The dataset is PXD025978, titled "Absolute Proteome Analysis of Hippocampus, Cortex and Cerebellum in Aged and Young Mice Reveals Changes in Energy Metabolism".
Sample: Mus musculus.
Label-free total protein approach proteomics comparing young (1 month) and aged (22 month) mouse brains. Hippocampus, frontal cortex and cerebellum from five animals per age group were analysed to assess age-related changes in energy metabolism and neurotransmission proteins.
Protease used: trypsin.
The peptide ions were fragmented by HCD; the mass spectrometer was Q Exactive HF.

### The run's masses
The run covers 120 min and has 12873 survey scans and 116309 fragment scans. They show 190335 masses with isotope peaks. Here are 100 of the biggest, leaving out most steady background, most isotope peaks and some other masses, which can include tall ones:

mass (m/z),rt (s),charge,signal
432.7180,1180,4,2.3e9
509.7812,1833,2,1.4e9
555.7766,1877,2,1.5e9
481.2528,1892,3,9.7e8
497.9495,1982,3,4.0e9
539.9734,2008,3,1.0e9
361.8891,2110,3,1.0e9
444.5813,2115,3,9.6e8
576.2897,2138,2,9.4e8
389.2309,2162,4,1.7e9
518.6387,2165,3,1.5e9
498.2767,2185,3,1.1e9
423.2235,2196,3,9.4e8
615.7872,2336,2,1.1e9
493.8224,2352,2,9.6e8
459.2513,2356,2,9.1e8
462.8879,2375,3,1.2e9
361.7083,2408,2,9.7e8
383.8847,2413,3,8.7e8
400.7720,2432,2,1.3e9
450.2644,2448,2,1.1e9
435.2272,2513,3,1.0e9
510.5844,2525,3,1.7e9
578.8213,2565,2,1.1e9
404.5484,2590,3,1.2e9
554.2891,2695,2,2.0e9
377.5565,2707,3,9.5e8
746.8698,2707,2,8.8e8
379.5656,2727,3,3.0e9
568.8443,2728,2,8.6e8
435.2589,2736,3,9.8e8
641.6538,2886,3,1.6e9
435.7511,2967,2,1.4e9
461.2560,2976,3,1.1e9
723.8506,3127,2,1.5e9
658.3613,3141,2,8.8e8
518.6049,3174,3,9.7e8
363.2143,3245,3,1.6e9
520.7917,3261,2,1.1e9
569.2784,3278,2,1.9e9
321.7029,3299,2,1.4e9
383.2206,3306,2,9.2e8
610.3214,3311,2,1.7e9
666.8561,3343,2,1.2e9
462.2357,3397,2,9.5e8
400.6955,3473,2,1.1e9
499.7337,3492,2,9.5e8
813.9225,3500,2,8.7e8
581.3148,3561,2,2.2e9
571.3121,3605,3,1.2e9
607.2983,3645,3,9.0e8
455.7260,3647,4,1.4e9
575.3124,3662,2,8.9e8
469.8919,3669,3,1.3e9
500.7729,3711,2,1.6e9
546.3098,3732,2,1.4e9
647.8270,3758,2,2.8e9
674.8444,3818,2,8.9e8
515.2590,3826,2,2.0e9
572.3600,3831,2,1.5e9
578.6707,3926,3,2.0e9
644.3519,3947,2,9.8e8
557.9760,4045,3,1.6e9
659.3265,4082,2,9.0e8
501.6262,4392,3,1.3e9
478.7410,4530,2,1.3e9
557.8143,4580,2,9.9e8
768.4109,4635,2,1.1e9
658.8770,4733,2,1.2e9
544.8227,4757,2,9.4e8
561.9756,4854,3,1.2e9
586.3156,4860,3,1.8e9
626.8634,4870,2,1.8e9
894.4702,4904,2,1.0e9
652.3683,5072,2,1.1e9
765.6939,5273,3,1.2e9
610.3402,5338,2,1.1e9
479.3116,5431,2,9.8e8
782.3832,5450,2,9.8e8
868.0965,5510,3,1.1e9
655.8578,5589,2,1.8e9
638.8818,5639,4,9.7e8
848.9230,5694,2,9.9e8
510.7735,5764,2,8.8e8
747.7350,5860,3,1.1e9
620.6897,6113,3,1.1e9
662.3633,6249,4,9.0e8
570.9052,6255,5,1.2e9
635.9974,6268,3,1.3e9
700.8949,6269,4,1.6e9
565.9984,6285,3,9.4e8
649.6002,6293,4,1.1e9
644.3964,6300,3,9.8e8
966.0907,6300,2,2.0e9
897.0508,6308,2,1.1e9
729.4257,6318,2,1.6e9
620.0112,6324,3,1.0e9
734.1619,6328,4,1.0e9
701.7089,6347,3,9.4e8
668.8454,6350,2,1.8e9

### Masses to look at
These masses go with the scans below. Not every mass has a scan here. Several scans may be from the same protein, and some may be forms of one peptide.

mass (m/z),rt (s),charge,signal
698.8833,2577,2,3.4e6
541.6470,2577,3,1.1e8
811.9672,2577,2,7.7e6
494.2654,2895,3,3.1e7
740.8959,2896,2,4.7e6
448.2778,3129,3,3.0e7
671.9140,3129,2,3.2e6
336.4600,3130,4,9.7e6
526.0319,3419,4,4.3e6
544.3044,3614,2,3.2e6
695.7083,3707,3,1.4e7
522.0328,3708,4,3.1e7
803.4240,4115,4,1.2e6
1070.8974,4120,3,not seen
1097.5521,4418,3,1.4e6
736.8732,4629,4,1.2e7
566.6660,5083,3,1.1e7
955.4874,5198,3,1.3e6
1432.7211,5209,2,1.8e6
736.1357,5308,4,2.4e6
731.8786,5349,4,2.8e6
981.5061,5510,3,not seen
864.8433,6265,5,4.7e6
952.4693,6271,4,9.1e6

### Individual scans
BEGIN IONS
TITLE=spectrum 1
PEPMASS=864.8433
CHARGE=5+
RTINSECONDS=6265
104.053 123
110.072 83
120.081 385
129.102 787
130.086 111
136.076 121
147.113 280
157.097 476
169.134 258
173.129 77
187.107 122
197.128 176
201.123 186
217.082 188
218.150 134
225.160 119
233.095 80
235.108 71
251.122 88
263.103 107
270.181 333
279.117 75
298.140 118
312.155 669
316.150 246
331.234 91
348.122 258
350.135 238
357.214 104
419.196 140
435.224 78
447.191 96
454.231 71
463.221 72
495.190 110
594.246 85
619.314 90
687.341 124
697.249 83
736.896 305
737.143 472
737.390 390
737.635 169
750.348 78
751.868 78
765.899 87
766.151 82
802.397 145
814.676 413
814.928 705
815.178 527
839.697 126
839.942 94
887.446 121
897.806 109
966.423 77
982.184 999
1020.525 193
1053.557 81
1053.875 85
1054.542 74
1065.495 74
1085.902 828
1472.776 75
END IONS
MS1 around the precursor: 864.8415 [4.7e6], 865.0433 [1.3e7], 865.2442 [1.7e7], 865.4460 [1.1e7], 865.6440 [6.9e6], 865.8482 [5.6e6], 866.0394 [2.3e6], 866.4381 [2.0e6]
What each peak is:
147.113,y1+
218.150,y2+
331.234,y3+
687.341,y12++
751.868,y13++
802.397,y14++
887.446,y16++
897.806,y24+++
1472.776,y27++
982.184,y27+++
1020.525,y28+++
1053.557,y29+++
1085.902,y30+++
157.097,b2+
270.181,b3+
357.214,b4+
619.314,b6+
750.348,b7+
966.423,b9+
1065.495,b10+
130.086,y1-NH3+
201.123,y2-NH3+
454.231,b5-H2O+
129.102,a2+
169.134,int(VP-CO)
197.128,int(VP)
217.082,int(TD)
233.095,int(MT)
235.108,int(DF-CO)
251.122,int(FM-CO)
263.103,int(DF)
279.117,int(FM)
298.140,int(LSD-H2O)
312.155,int(DVP)
316.150,int(LSD)
348.122,int(MTD)
350.135,int(SDF)
447.191,int(MTDV)
463.221,int(LSDF)
495.190,int(DFMT)
104.053,imm(M)
110.072,imm(H)
120.081,imm(F)
Possible peptides: {"GVLSDFMTDVPVDPGVVHRTPVVEGLTEGEEEELRAELAK": 0.90}

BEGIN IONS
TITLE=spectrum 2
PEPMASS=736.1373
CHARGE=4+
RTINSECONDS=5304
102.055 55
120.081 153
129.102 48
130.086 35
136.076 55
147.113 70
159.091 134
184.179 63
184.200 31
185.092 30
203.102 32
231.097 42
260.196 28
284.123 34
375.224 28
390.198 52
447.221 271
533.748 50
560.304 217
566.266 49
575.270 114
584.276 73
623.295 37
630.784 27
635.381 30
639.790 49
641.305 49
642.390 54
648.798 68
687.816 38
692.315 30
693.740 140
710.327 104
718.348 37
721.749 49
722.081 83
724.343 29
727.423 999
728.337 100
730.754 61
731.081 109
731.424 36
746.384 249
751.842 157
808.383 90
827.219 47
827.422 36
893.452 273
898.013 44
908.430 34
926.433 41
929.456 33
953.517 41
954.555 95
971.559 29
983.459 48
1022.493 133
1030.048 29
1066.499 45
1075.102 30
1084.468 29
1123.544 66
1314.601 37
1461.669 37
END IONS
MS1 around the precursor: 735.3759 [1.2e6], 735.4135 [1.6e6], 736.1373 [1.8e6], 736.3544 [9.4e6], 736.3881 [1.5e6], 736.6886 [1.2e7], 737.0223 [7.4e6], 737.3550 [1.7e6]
What each peak is:
147.113,y1+
260.196,y2+
375.224,y3+
971.559,y8+
687.816,b14++
751.842,b15++
808.383,b16++
929.456,b18++
129.102,y1-H2O+
130.086,y1-NH3+
102.055,imm(E)
Possible peptides: {"NPPSARNGGHEADAQILELNQQLLDLK": 0.90}

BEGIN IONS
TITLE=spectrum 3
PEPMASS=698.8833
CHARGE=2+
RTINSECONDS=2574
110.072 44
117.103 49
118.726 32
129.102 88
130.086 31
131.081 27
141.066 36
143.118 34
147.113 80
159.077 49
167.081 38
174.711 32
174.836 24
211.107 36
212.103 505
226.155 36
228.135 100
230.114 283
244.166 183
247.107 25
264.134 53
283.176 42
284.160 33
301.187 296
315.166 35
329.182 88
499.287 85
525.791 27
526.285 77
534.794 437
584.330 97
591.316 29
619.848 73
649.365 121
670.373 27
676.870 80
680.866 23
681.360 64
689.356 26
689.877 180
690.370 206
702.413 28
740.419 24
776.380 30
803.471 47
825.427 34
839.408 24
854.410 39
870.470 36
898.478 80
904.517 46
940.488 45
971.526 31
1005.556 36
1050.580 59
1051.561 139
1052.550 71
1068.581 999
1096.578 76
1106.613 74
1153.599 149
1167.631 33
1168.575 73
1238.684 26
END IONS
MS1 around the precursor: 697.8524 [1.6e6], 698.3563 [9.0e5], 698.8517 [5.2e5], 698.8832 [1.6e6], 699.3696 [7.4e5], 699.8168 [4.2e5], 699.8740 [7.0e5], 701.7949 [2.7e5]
What each peak is:
147.113,y1+
244.166,y2+
301.187,y3+
499.287,y5+
971.526,y9+
1068.581,y10+
534.794,y10++
584.330,y11++
1238.684,y12+
619.848,y12++
670.373,y13++
159.077,b2+
230.114,b3+
329.182,b4+
898.478,b9+
1096.578,b11+
1153.599,b12+
129.102,y1-H2O+
130.086,y1-NH3+
226.155,y2-H2O+
283.176,y3-H2O+
284.160,y3-NH3+
1050.580,y10-H2O+
1051.561,y10-NH3+
525.791,y10-H2O++
526.285,y10-NH3++
141.066,b2-H2O+
212.103,b3-H2O+
131.081,a2+
689.877,precursor-H2O++
690.370,precursor-NH3++
Possible peptides: {"GTAVPQRTSPTGPK": 0.99}

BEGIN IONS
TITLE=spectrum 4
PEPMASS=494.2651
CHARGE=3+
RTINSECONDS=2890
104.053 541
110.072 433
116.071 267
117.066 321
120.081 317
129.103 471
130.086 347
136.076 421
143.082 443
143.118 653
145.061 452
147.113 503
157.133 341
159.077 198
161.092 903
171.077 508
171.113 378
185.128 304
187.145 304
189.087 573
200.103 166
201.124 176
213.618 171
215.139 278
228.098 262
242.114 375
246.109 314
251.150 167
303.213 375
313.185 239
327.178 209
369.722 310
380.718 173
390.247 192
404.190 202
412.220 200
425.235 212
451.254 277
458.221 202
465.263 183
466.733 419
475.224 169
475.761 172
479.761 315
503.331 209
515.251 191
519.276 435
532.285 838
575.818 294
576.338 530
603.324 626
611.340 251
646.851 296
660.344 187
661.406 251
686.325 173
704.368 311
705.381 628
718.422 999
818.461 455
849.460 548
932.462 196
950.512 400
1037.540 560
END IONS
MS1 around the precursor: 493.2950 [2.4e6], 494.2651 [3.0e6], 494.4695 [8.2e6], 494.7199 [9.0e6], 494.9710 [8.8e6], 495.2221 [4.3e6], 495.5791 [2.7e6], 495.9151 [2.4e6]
What each peak is:
147.113,y1+
303.213,y2+
390.247,y3+
503.331,y4+
661.406,y6+
718.422,y7+
849.460,y8+
425.235,y8++
950.512,y9+
475.761,y9++
1037.540,y10+
519.276,y10++
575.818,y11++
611.340,y12++
646.851,y13++
189.087,b2+
129.103,y1-H2O+
130.086,y1-NH3+
171.077,b2-H2O+
242.114,b3-H2O+
161.092,a2+
104.053,imm(M)
Possible peptides: {"TSAALSTMGSAISRK": 0.99}

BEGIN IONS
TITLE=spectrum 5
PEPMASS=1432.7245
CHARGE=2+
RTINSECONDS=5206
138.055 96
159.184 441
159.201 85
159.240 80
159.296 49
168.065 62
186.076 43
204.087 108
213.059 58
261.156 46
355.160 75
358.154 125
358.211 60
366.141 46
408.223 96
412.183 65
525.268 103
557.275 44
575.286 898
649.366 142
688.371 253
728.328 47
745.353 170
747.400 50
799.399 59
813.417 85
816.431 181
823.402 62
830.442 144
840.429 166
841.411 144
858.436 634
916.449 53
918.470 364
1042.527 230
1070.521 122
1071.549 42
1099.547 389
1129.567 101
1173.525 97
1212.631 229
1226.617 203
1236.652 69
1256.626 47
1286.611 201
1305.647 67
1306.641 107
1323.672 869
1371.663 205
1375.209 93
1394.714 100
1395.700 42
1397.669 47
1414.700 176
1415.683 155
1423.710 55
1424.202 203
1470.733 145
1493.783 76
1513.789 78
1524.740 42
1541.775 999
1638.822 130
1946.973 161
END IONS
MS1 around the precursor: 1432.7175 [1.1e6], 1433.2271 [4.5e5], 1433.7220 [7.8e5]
What each peak is:
261.156,y2+
408.223,y3+
649.366,y5+
918.470,y8+
1129.567,y10+
1226.617,y11+
1323.672,y12+
1394.714,y13+
1493.783,y14+
747.400,y14++
1236.652,y23++
1375.209,y25++
1071.549,b9+
1256.626,b11+
1371.663,b12+
1470.733,b13+
1541.775,b14+
1638.822,b15+
1946.973,b18+
1305.647,y12-H2O+
1306.641,y12-NH3+
1524.740,b14-NH3+
1099.547,b21-H2O++
1423.710,precursor-H2O++
1424.202,precursor-NH3++
Possible peptides: {"DYNPLLARQGQDVAPPPNPGDQIFNK": 0.99}

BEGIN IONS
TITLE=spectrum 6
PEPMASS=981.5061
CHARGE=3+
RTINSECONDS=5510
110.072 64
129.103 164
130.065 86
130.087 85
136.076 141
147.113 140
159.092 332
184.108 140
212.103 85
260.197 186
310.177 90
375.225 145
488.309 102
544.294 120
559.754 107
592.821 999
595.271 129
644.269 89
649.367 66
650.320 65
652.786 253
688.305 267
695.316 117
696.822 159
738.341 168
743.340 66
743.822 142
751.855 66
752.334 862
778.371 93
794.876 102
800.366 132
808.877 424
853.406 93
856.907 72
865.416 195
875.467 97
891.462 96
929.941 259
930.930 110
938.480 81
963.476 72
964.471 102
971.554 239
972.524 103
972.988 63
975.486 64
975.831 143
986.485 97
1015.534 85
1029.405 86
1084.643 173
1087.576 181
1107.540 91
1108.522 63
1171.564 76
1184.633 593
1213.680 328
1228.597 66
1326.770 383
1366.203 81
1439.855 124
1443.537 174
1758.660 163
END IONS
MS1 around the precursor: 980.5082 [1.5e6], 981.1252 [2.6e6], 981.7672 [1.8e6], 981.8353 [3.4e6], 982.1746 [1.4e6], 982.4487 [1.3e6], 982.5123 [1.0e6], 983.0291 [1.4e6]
Relative to scan 2, this peptide measures about 0.98 Da heavier. The peaks in common include that scan's y1+, y2+, y3+ and y8+. Shifted by that mass, divided by the ion's charge: scan 2's b14++ to 688.305, b15++ to 752.334, b16++ to 808.877, b18++ to 929.941.
What each peak is:
147.113,y1+
260.197,y2+
375.225,y3+
488.309,y4+
971.554,y8+
1084.643,y9+
1213.680,y10+
1326.770,y11+
1439.855,y12+
1366.203,y25++
212.103,b2+
559.754,b11++
595.271,b12++
652.786,b13++
688.305,b14++
752.334,b15++
808.877,b16++
865.416,b17++
929.941,b18++
986.485,b19++
1107.540,b21++
1171.564,b22++
129.103,y1-H2O+
130.087,y1-NH3+
644.269,b13-NH3++
743.822,b15-NH3++
800.366,b16-NH3++
856.907,b17-NH3++
184.108,a2+
975.831,precursor-NH3+++
110.072,imm(H)
Possible peptides: {"NPPSARN(+0.98)GGHEADAQILELNQQLLDLK": 0.85}

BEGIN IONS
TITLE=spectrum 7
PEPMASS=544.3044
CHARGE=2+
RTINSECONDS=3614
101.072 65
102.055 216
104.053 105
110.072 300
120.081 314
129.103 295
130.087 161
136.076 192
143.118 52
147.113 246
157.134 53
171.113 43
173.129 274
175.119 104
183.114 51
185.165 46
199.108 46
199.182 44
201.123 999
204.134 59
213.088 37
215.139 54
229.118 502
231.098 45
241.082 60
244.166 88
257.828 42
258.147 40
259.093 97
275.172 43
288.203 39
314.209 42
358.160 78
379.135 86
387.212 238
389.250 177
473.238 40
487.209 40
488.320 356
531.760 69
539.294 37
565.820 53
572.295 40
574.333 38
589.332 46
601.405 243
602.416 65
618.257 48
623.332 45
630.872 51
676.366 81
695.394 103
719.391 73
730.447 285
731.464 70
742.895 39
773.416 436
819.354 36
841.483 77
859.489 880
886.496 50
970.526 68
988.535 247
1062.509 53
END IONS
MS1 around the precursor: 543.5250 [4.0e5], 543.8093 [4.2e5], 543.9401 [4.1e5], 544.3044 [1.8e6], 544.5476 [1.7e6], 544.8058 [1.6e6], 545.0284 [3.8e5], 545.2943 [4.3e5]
What each peak is:
175.119,y1+
288.203,y2+
389.250,y3+
488.320,y4+
601.405,y5+
730.447,y6+
859.489,y7+
988.535,y8+
229.118,b2+
358.160,b3+
487.209,b4+
841.483,y7-H2O+
970.526,y8-H2O+
201.123,a2+
215.139,int(TL)
231.098,int(EE-CO)
241.082,int(EE-H2O)
259.093,int(EE)
314.209,int(IVT)
102.055,imm(E)
Possible peptides: {"VEEEIVTLR": 0.99}

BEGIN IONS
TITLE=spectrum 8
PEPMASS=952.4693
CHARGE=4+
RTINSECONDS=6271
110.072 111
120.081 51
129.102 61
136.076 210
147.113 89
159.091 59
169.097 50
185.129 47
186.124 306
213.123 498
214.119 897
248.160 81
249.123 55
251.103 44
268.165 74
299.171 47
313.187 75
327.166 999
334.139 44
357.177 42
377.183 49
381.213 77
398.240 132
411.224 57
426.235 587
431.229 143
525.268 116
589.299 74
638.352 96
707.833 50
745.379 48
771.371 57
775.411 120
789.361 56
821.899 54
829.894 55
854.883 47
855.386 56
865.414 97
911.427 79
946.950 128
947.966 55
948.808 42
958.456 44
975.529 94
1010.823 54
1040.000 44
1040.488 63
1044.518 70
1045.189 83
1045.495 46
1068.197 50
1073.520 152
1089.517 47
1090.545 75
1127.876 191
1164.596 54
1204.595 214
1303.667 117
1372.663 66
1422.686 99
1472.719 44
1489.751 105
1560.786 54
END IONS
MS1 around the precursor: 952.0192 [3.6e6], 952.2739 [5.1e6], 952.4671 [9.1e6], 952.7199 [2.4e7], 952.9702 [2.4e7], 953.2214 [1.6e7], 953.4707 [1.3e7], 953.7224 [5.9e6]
What each peak is:
147.113,y1+
248.160,y2+
411.224,y3+
525.268,y4+
638.352,y5+
775.411,y6+
975.529,y8+
1090.545,y9+
1204.595,y10+
1303.667,y11+
1489.751,y12+
745.379,y12++
1560.786,y13+
1422.686,y24++
948.808,y24+++
1010.823,y26+++
1044.518,y27+++
1073.520,y28+++
1127.876,y29+++
213.123,b2+
327.166,b3+
426.235,b4+
589.299,b5+
129.102,y1-H2O+
1472.719,y12-NH3+
185.129,a2+
299.171,a3+
398.240,a4+
947.966,precursor-H2O++++
186.124,int(VN-CO)
214.119,int(VN)
251.103,int(YS)
313.187,int(VNV)
357.177,int(ENL)
377.183,int(NVY)
110.072,imm(H)
136.076,imm(Y)
159.091,imm(W)
Possible peptides: {"(+42.01)-AVNVYSTSVTSENLSRHDMLAWVNDSLHLNYTK": 0.99}

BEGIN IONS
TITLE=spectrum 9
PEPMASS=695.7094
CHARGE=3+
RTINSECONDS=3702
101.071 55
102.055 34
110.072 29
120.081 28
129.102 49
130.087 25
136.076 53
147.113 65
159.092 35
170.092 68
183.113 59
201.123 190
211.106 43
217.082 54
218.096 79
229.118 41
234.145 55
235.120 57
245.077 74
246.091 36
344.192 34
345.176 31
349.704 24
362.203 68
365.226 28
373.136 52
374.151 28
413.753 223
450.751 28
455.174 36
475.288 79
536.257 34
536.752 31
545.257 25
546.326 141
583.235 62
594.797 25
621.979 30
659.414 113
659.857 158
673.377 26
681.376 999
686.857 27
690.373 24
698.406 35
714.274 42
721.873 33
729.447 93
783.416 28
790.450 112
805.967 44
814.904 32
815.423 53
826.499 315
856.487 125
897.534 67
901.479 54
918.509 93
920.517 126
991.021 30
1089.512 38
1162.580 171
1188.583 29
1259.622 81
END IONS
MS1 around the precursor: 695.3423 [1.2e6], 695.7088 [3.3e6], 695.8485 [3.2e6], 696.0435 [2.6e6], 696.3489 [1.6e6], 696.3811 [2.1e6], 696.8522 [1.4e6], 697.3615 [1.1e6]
What each peak is:
147.113,y1+
729.447,y6+
365.226,y6++
826.499,y7+
413.753,y7++
897.534,y8+
805.967,y15++
856.487,y16++
920.517,y17++
246.091,b2+
374.151,b3+
1089.512,b10+
545.257,b10++
1188.583,b11+
594.797,b11++
1259.622,b12+
129.102,y1-H2O+
130.087,y1-NH3+
536.257,b10-H2O++
536.752,b10-NH3++
218.096,a2+
101.071,imm(Q)
Possible peptides: {"NMQTSGRLSNVAPPCILRK": 0.90}
Likely co-fragmented peptide: EVDEQMLAIQSK (2+, m/z 695.85): b2+ 229.118, y2+ 234.145, y3+ 362.203, y4+ 475.288, y5+ 546.326, y6+ 659.414, y7+ 790.450, y8+ 918.509, y10+ 1162.580

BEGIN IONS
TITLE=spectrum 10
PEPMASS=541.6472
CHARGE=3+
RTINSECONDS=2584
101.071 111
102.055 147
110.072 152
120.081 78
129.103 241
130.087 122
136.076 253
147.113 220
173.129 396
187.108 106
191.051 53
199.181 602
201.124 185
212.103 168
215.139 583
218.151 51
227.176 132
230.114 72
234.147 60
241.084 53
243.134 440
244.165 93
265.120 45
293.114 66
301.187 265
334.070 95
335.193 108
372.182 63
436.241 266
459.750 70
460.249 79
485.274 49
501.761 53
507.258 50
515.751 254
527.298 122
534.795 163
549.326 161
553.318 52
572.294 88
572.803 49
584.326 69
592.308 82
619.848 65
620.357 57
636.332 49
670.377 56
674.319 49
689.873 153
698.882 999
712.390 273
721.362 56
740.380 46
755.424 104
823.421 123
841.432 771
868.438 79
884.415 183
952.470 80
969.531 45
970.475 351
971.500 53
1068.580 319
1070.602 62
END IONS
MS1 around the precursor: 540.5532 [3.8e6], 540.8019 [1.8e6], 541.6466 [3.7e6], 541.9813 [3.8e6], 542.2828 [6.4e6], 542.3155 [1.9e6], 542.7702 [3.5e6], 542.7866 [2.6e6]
Against scan 3, this peptide measures about 226.17 Da heavier. The two peak together, so the shorter may have broken off the longer in the ion source. Recurring here: scan 3's y1+, y2+, y3+, y10+, y10++, y11++, y12++ and y13++.
What each peak is:
147.113,y1+
244.165,y2+
301.187,y3+
1068.580,y10+
534.795,y10++
584.326,y11++
619.848,y12++
670.377,y13++
698.882,y14++
755.424,y15++
227.176,b2+
129.103,y1-H2O+
130.087,y1-NH3+
689.873,y14-H2O++
199.181,a2+
212.103,int(GTA-H2O)
230.114,int(GTA)
101.071,imm(Q)
Possible peptides: {"LIGTAVPQRTSPTGPK": 0.99}

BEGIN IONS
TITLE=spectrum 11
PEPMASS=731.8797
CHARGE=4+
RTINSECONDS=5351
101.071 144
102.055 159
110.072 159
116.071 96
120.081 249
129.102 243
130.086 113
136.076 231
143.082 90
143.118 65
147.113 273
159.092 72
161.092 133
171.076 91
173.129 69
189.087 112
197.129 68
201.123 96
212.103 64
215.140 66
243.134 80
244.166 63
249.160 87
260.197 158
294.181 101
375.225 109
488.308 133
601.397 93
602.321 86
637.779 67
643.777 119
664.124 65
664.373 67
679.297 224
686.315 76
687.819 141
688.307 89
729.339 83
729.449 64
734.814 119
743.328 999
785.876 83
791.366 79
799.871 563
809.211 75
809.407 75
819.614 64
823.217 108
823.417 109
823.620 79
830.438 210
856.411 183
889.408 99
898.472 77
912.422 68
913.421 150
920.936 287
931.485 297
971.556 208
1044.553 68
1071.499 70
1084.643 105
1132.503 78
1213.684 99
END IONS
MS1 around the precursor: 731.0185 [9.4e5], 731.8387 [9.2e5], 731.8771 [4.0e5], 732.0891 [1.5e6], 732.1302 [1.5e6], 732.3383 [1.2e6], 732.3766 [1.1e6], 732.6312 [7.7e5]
Compared with scan 2, the neutral mass is about 17.03 Da lighter. Shared peaks include scan 2's y1+, y2+, y3+ and y8+. Moved by the same mass, divided by the ion's charge: scan 2's b14++ to 679.297, b15++ to 743.328, b16++ to 799.871, b18++ to 920.936.
What each peak is:
147.113,y1+
260.197,y2+
375.225,y3+
488.308,y4+
601.397,y5+
729.449,y6+
971.556,y8+
1084.643,y9+
1213.684,y10+
212.103,b2+
643.777,b13++
679.297,b14++
743.328,b15++
799.871,b16++
856.411,b17++
920.936,b18++
129.102,y1-H2O+
130.086,y1-NH3+
734.814,b15-NH3++
791.366,b16-NH3++
912.422,b18-NH3++
215.140,int(LE-CO)
243.134,int(LE)
101.071,imm(Q)
102.055,imm(E)
110.072,imm(H)
Possible peptides: {"NPPSARN(-17.03)GGHEADAQILELNQQLLDLK": 0.55, "N(-17.03)PPSARNGGHEADAQILELNQQLLDLK": 0.05}

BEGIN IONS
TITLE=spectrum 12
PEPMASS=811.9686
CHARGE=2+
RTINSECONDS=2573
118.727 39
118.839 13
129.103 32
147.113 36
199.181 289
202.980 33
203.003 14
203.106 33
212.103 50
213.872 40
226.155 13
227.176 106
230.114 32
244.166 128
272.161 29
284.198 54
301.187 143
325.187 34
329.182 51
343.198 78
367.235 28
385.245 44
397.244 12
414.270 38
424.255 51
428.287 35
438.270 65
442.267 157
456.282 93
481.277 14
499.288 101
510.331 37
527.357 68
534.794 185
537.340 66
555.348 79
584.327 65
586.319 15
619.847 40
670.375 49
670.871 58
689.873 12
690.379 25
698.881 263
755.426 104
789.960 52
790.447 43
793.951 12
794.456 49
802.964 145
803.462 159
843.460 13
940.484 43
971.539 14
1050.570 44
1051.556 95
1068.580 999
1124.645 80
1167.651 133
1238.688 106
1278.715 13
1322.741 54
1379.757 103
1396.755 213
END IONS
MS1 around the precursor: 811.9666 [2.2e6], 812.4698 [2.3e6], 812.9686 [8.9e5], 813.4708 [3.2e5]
The same neutral mass as scan 10, at another charge and at about the same time. Recurring here: scan 10's y3+, y10+, y10++, y11++, y12++, y13++, y14++ and y15++.
What each peak is:
147.113,y1+
244.166,y2+
301.187,y3+
499.288,y5+
586.319,y6+
1068.580,y10+
534.794,y10++
1167.651,y11+
584.327,y11++
1238.688,y12+
619.847,y12++
670.375,y13++
1396.755,y14+
698.881,y14++
755.426,y15++
227.176,b2+
284.198,b3+
385.245,b4+
456.282,b5+
555.348,b6+
1124.645,b11+
1322.741,b13+
1379.757,b14+
129.103,y1-H2O+
226.155,y2-H2O+
481.277,y5-H2O+
1050.570,y10-H2O+
1051.556,y10-NH3+
689.873,y14-H2O++
367.235,b4-H2O+
438.270,b5-H2O+
537.340,b6-H2O+
199.181,a2+
428.287,a5+
527.357,a6+
802.964,precursor-H2O++
212.103,int(GTA-H2O)
230.114,int(GTA)
272.161,int(IGT)
325.187,int(VPQ)
329.182,int(GTAV)
343.198,int(IGTA)
670.871,y13++ isotope
803.462,precursor-H2O++ isotope
Possible peptides: {"LIGTAVPQRTSPTGPK": 0.99}

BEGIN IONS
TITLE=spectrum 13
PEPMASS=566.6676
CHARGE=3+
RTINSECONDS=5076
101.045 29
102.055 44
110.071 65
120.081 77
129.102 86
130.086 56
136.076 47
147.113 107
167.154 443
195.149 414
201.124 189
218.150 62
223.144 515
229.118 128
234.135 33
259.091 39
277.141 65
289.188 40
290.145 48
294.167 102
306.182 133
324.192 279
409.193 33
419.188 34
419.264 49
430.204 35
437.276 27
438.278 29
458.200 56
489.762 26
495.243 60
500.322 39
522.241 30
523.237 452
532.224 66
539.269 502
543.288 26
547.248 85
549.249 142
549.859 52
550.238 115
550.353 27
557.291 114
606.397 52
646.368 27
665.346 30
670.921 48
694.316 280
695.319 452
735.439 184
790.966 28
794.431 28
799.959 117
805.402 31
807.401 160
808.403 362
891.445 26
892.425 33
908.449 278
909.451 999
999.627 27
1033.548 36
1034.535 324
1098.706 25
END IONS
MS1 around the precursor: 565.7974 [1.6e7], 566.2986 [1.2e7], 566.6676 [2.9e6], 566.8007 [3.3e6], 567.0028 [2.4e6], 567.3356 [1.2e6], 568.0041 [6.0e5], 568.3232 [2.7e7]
Relative to scan 7, the neutral mass is about 610.39 Da heavier. Shared peaks include scan 7's b2+. Shifted by that mass: scan 7's y3+ to 999.627 (y9+ here), y4+ to 1098.706 (y10+ here).
What each peak is:
147.113,y1+
218.150,y2+
289.188,y3+
999.627,y9+
500.322,y9++
1098.706,y10+
549.859,y10++
606.397,y11++
670.921,y12++
735.439,y13++
799.959,y14++
229.118,b2+
129.102,y1-H2O+
130.086,y1-NH3+
790.966,y14-H2O++
201.124,a2+
102.055,imm(E)
Possible peptides: {"VEEEIVTLRQVLAAK": 0.90}

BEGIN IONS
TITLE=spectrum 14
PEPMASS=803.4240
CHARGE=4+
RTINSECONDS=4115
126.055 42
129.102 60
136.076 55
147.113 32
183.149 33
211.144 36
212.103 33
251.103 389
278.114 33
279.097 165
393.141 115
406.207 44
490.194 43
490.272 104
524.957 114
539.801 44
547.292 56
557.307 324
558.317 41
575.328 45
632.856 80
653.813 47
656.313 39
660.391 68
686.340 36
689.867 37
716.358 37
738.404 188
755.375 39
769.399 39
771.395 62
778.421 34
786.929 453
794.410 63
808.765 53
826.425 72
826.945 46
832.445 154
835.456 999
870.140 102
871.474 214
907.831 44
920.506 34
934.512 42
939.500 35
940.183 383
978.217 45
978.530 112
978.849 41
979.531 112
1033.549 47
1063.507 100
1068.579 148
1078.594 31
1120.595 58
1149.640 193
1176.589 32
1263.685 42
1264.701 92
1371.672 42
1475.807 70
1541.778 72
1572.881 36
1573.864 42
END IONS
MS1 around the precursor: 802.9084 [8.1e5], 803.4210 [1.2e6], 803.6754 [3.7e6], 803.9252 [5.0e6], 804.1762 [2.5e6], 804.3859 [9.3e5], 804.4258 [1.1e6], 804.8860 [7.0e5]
What each peak is:
147.113,y1+
1068.579,y10+
1264.701,y12+
632.856,y12++
689.867,y13++
1475.807,y14+
738.404,y14++
786.929,y15++
524.957,y15+++
835.456,y16++
557.307,y16+++
920.506,y18++
808.765,y23+++
832.445,y24+++
870.140,y25+++
907.831,y26+++
940.183,y27+++
279.097,b2+
393.141,b3+
490.194,b4+
716.358,b6+
1371.672,b12+
686.340,b12++
1541.778,b14+
771.395,b14++
129.102,y1-H2O+
1149.640,y11-H2O+
575.328,y11-H2O++
778.421,y15-NH3++
826.945,y16-NH3++
1033.549,y20-NH3++
769.399,b7-H2O+
251.103,a2+
183.149,int(PL-CO)
211.144,int(PL)
212.103,int(NP)
278.114,int(YN)
406.207,int(PPPN)
136.076,imm(Y)
Possible peptides: {"DYNPLLARQGQDVAPPPNPVPQRTSPTGPK": 0.99}

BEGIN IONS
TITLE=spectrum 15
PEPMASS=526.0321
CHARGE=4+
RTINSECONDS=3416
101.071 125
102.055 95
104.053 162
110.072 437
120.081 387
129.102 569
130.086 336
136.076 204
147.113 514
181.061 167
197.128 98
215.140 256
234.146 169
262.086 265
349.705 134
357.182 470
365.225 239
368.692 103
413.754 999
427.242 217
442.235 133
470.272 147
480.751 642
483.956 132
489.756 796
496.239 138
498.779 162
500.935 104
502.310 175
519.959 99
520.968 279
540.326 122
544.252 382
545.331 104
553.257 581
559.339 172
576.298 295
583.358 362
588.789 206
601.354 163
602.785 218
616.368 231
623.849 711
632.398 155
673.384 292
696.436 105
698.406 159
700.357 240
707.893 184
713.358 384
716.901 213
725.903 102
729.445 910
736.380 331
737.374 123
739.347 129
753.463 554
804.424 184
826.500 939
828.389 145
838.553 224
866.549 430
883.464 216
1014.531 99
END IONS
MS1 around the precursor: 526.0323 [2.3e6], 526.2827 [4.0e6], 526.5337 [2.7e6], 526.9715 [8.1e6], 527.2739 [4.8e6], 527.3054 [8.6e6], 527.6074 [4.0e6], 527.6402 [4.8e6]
Compared with scan 9, the neutral mass is about 15.99 Da heavier. The peaks in common include that scan's y1+, y6+, y6++, y7+ and y7++. Moved by the same mass, divided by the ion's charge: scan 9's b2+ to 262.086, b10++ to 553.257, b11++ to 602.785.
What each peak is:
147.113,y1+
632.398,y5+
729.445,y6+
365.225,y6++
826.500,y7+
413.754,y7++
262.086,b2+
496.239,b9++
553.257,b10++
602.785,b11++
129.102,y1-H2O+
130.086,y1-NH3+
544.252,b10-H2O++
101.071,imm(Q)
104.053,imm(M)
Possible peptides: {"NM(+15.99)QTSGRLSNVAPPCILRK": 0.90}
Likely co-fragmented peptide: ERLAILGIHNEVSK (3+, m/z 526.97): y2+ 234.146, b4+ 470.272, y5+ 576.298, b5+ 583.358, y6+ 713.358, b7+ 753.463, b8+ 866.549, y8+ 883.464

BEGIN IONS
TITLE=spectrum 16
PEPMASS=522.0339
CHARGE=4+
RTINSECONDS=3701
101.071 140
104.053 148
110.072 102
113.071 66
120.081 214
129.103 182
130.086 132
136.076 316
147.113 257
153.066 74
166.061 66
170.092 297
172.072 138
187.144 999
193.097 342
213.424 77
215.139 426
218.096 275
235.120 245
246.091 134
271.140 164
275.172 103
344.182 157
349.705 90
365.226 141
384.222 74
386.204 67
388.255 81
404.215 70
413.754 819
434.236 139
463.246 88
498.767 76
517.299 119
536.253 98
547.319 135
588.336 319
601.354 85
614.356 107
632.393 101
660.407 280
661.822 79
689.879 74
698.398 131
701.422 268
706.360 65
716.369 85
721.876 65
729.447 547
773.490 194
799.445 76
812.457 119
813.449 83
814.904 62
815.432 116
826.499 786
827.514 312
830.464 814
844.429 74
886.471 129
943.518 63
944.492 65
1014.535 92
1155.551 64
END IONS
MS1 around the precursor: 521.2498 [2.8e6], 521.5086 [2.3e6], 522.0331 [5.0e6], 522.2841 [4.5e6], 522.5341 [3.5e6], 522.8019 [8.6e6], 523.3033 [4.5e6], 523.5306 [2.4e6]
Same neutral mass as scan 9, in a different charge state and at about the same time. The peaks in common include that scan's b2+, y1+, y6+, y6++, y7+ and y7++.
What each peak is:
147.113,y1+
632.393,y5+
729.447,y6+
365.226,y6++
826.499,y7+
413.754,y7++
246.091,b2+
129.103,y1-H2O+
130.086,y1-NH3+
547.319,y10-NH3++
536.253,b10-H2O++
218.096,a2+
101.071,imm(Q)
104.053,imm(M)
Possible peptides: {"NMQTSGRLSNVAPPCILRK": 0.90}
Likely co-fragmented peptide: TLEIALEQK (2+, m/z 522.80): b2+ 215.139, y2+ 275.172, b3+ 344.182, y3+ 404.215, y4+ 517.299, y5+ 588.336, y6+ 701.422, y7+ 830.464

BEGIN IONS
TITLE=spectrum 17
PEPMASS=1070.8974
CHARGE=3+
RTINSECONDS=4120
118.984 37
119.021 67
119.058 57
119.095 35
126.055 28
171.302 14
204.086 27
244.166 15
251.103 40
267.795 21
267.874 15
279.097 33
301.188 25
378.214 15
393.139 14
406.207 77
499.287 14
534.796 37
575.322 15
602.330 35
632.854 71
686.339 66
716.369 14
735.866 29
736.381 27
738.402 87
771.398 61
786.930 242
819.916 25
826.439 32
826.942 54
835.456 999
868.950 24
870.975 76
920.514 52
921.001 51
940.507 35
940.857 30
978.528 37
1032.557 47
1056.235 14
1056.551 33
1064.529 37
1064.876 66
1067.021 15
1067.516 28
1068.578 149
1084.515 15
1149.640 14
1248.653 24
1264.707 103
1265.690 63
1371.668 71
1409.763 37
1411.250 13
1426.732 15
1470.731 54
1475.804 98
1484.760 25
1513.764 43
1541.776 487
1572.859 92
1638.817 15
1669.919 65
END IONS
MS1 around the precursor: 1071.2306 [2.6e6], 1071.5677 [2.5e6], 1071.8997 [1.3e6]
The same neutral mass as scan 14, in a different charge state and at about the same time. Recurring here: scan 14's y10+, y12+, y12++, y14+, y14++, y15++, y16++ and y18++.
What each peak is:
244.166,y2+
301.188,y3+
499.287,y5+
1068.578,y10+
534.796,y10++
1264.707,y12+
632.854,y12++
1475.804,y14+
738.402,y14++
1572.859,y15+
786.930,y15++
1669.919,y16+
835.456,y16++
870.975,y17++
920.514,y18++
1409.763,y27++
1032.557,y29+++
279.097,b2+
393.139,b3+
716.369,b6+
1371.668,b12+
686.339,b12++
1470.731,b13+
735.866,b13++
1541.776,b14+
771.398,b14++
1638.817,b15+
819.916,b15++
826.439,y8-NH3+
1149.640,y11-H2O+
575.322,y11-H2O++
826.942,y16-NH3++
251.103,a2+
1064.876,precursor-H2O+++
406.207,int(PPPN)
602.330,int(PPPNPV)
Possible peptides: {"DYNPLLARQGQDVAPPPNPVPQRTSPTGPK": 0.90}

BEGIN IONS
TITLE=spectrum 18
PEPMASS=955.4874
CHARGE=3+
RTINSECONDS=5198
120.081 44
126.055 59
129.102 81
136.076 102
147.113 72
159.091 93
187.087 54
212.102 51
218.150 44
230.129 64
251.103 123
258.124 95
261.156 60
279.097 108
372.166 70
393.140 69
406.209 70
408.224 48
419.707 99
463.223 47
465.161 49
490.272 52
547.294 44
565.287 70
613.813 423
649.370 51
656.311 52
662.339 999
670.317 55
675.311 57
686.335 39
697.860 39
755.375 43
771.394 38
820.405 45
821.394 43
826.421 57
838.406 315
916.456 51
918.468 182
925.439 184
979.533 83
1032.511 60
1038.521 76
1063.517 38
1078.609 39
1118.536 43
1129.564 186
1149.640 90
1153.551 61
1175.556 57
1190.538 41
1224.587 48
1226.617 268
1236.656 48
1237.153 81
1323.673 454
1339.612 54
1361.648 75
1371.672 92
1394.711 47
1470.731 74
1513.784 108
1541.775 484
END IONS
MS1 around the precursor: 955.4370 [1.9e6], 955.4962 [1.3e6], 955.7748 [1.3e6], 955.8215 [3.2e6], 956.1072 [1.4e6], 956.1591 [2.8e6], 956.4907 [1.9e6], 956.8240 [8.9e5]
Same neutral mass as scan 5, at another charge and at about the same time. The peaks in common include scan 5's y3+, y5+, y8+, y10+, y11+, y12+, y13+ and y23++.
What each peak is:
147.113,y1+
261.156,y2+
408.224,y3+
649.370,y5+
918.468,y8+
1032.511,y9+
1129.564,y10+
565.287,y10++
1226.617,y11+
613.813,y11++
1323.673,y12+
662.339,y12++
1394.711,y13+
697.860,y13++
1236.656,y23++
279.097,b2+
393.140,b3+
1371.672,b12+
686.335,b12++
1470.731,b13+
1541.775,b14+
771.394,b14++
129.102,y1-H2O+
251.103,a2+
1513.784,a14+
212.102,int(NP)
406.209,int(PPPN)
120.081,imm(F)
136.076,imm(Y)
1237.153,y23++ isotope
Possible peptides: {"DYNPLLARQGQDVAPPPNPGDQIFNK": 0.99}

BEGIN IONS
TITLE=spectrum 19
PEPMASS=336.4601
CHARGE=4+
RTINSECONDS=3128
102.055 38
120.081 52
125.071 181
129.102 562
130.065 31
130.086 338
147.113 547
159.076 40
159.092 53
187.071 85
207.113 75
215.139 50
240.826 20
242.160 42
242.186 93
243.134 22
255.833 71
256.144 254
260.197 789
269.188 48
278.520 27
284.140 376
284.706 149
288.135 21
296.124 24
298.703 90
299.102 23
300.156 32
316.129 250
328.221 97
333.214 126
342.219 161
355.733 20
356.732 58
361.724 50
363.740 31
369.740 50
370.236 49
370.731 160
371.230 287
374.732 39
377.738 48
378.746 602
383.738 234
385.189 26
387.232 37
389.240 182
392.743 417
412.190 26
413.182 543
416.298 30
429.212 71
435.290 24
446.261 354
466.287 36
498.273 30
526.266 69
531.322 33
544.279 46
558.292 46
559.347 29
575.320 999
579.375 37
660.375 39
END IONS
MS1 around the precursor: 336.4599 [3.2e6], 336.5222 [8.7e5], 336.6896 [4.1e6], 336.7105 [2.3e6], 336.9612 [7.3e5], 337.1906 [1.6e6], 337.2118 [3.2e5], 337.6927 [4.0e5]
What each peak is:
147.113,y1+
260.197,y2+
389.240,y3+
446.261,y4+
559.347,y5+
242.160,b4++
298.703,b5++
342.219,b6++
392.743,b7++
129.102,y1-H2O+
130.086,y1-NH3+
242.186,y2-H2O+
371.230,y3-H2O+
466.287,b4-NH3+
579.375,b5-NH3+
333.214,b6-H2O++
383.738,b7-H2O++
300.156,int(LGE)
102.055,imm(E)
Possible peptides: {"RRLGLSTLGELK": 0.99}

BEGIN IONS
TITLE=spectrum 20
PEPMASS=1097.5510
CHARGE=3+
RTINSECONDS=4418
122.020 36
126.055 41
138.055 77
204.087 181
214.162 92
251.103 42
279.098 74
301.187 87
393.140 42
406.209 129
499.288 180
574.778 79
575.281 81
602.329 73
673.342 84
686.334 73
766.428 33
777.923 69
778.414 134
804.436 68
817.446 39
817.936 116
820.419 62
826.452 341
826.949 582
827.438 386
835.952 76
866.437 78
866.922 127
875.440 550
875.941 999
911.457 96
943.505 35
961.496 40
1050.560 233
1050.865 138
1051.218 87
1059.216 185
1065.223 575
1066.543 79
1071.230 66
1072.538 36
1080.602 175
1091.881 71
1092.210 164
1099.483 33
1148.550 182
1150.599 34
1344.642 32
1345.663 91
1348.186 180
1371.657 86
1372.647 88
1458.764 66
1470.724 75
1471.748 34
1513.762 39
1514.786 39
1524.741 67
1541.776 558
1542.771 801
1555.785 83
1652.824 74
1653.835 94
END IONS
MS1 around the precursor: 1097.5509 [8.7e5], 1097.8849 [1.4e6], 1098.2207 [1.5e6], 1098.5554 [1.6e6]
Relative to scan 17, this peptide measures about 79.96 Da heavier. Shared peaks include that scan's b2+, b3+, b12+, b12++, b13+, b14+, y3+ and y5+. Moved by the same mass, divided by the ion's charge: that scan's y10+ to 1148.550, y10++ to 574.778, y12+ to 1344.642, y14+ to 1555.785, y15+ to 1652.824.
What each peak is:
301.187,y3+
499.288,y5+
1148.550,y10+
574.778,y10++
1344.642,y12+
1555.785,y14+
1652.824,y15+
875.440,y16++
279.098,b2+
393.140,b3+
943.505,b8+
1371.657,b12+
686.334,b12++
1470.724,b13+
1541.776,b14+
1050.560,y10-H3PO4+
777.923,y15-H3PO4++
826.452,y16-H3PO4++
866.437,y16-H2O++
866.922,y16-NH3++
1524.741,b14-NH3+
251.103,a2+
1091.881,precursor-NH3+++
406.209,int(PPPN)
602.329,int(PPPNPV)
575.281,y10++ isotope
826.949,y16-H3PO4++ isotope
875.941,y16++ isotope
1092.210,precursor-NH3+++ isotope
1542.771,b14+ isotope
1653.835,y15+ isotope
Possible peptides: {"DYNPLLARQGQDVAPPPNPVPQRTS(+79.97)PTGPK": 0.80, "DYNPLLARQGQDVAPPPNPVPQRT(+79.97)SPTGPK": 0.10}

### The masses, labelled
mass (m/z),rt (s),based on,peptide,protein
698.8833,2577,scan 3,GTAVPQRTSPTGPK,Mapre3
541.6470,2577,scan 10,LIGTAVPQRTSPTGPK,Mapre3
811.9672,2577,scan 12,LIGTAVPQRTSPTGPK,Mapre3
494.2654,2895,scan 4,TSAALSTMGSAISRK,Tpd52l2
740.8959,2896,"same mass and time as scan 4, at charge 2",TSAALSTMGSAISRK,Tpd52l2
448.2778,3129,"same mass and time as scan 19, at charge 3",RRLGLSTLGELK,Tpd52l2
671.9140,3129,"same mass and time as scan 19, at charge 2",RRLGLSTLGELK,Tpd52l2
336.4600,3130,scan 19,RRLGLSTLGELK,Tpd52l2
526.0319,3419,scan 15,NM(+15.99)QTSGRLSNVAPPCILRK,Mapre3
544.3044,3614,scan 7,VEEEIVTLR,Tpd52l2
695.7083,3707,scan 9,NMQTSGRLSNVAPPCILRK,Mapre3
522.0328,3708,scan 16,NMQTSGRLSNVAPPCILRK,Mapre3
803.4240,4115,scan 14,DYNPLLARQGQDVAPPPNPVPQRTSPTGPK,a variant or close relative of Mapre3
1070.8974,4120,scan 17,DYNPLLARQGQDVAPPPNPVPQRTSPTGPK,a variant or close relative of Mapre3
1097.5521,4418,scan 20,DYNPLLARQGQDVAPPPNPVPQRTS(+79.97)PTGPK (site uncertain),a variant or close relative of Mapre3
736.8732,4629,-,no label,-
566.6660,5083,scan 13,VEEEIVTLRQVLAAK,Tpd52l2
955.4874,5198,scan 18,DYNPLLARQGQDVAPPPNPGDQIFNK,Mapre3
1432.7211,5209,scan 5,DYNPLLARQGQDVAPPPNPGDQIFNK,Mapre3
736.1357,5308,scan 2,NPPSARNGGHEADAQILELNQQLLDLK,Mapre3
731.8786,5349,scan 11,NPPSARN(-17.03)GGHEADAQILELNQQLLDLK (uncertain),"Mapre3, if the peptide is right"
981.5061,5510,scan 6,NPPSARN(+0.98)GGHEADAQILELNQQLLDLK,Mapre3
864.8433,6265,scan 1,GVLSDFMTDVPVDPGVVHRTPVVEGLTEGEEEELRAELAK,Tpd52l2
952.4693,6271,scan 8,(+42.01)-AVNVYSTSVTSENLSRHDMLAWVNDSLHLNYTK,Mapre3

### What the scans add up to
- Scans 1, 4, 7, 13 and 19: 5 peptides of Tumor protein D54 (Tpd52l2, Q9CYZ2). These scans cover residues 16-70, 79-90 and 140-154 of its 220 residues.
- Scans 2, 3, 5, 6, 8, 9, 10, 12, 14, 15, 16, 17, 18 and 20: 7 peptides of Microtubule-associated protein RP/EB family member 3 (Mapre3, Q6PER3) or of its close relatives. Scan 11 may belong here too.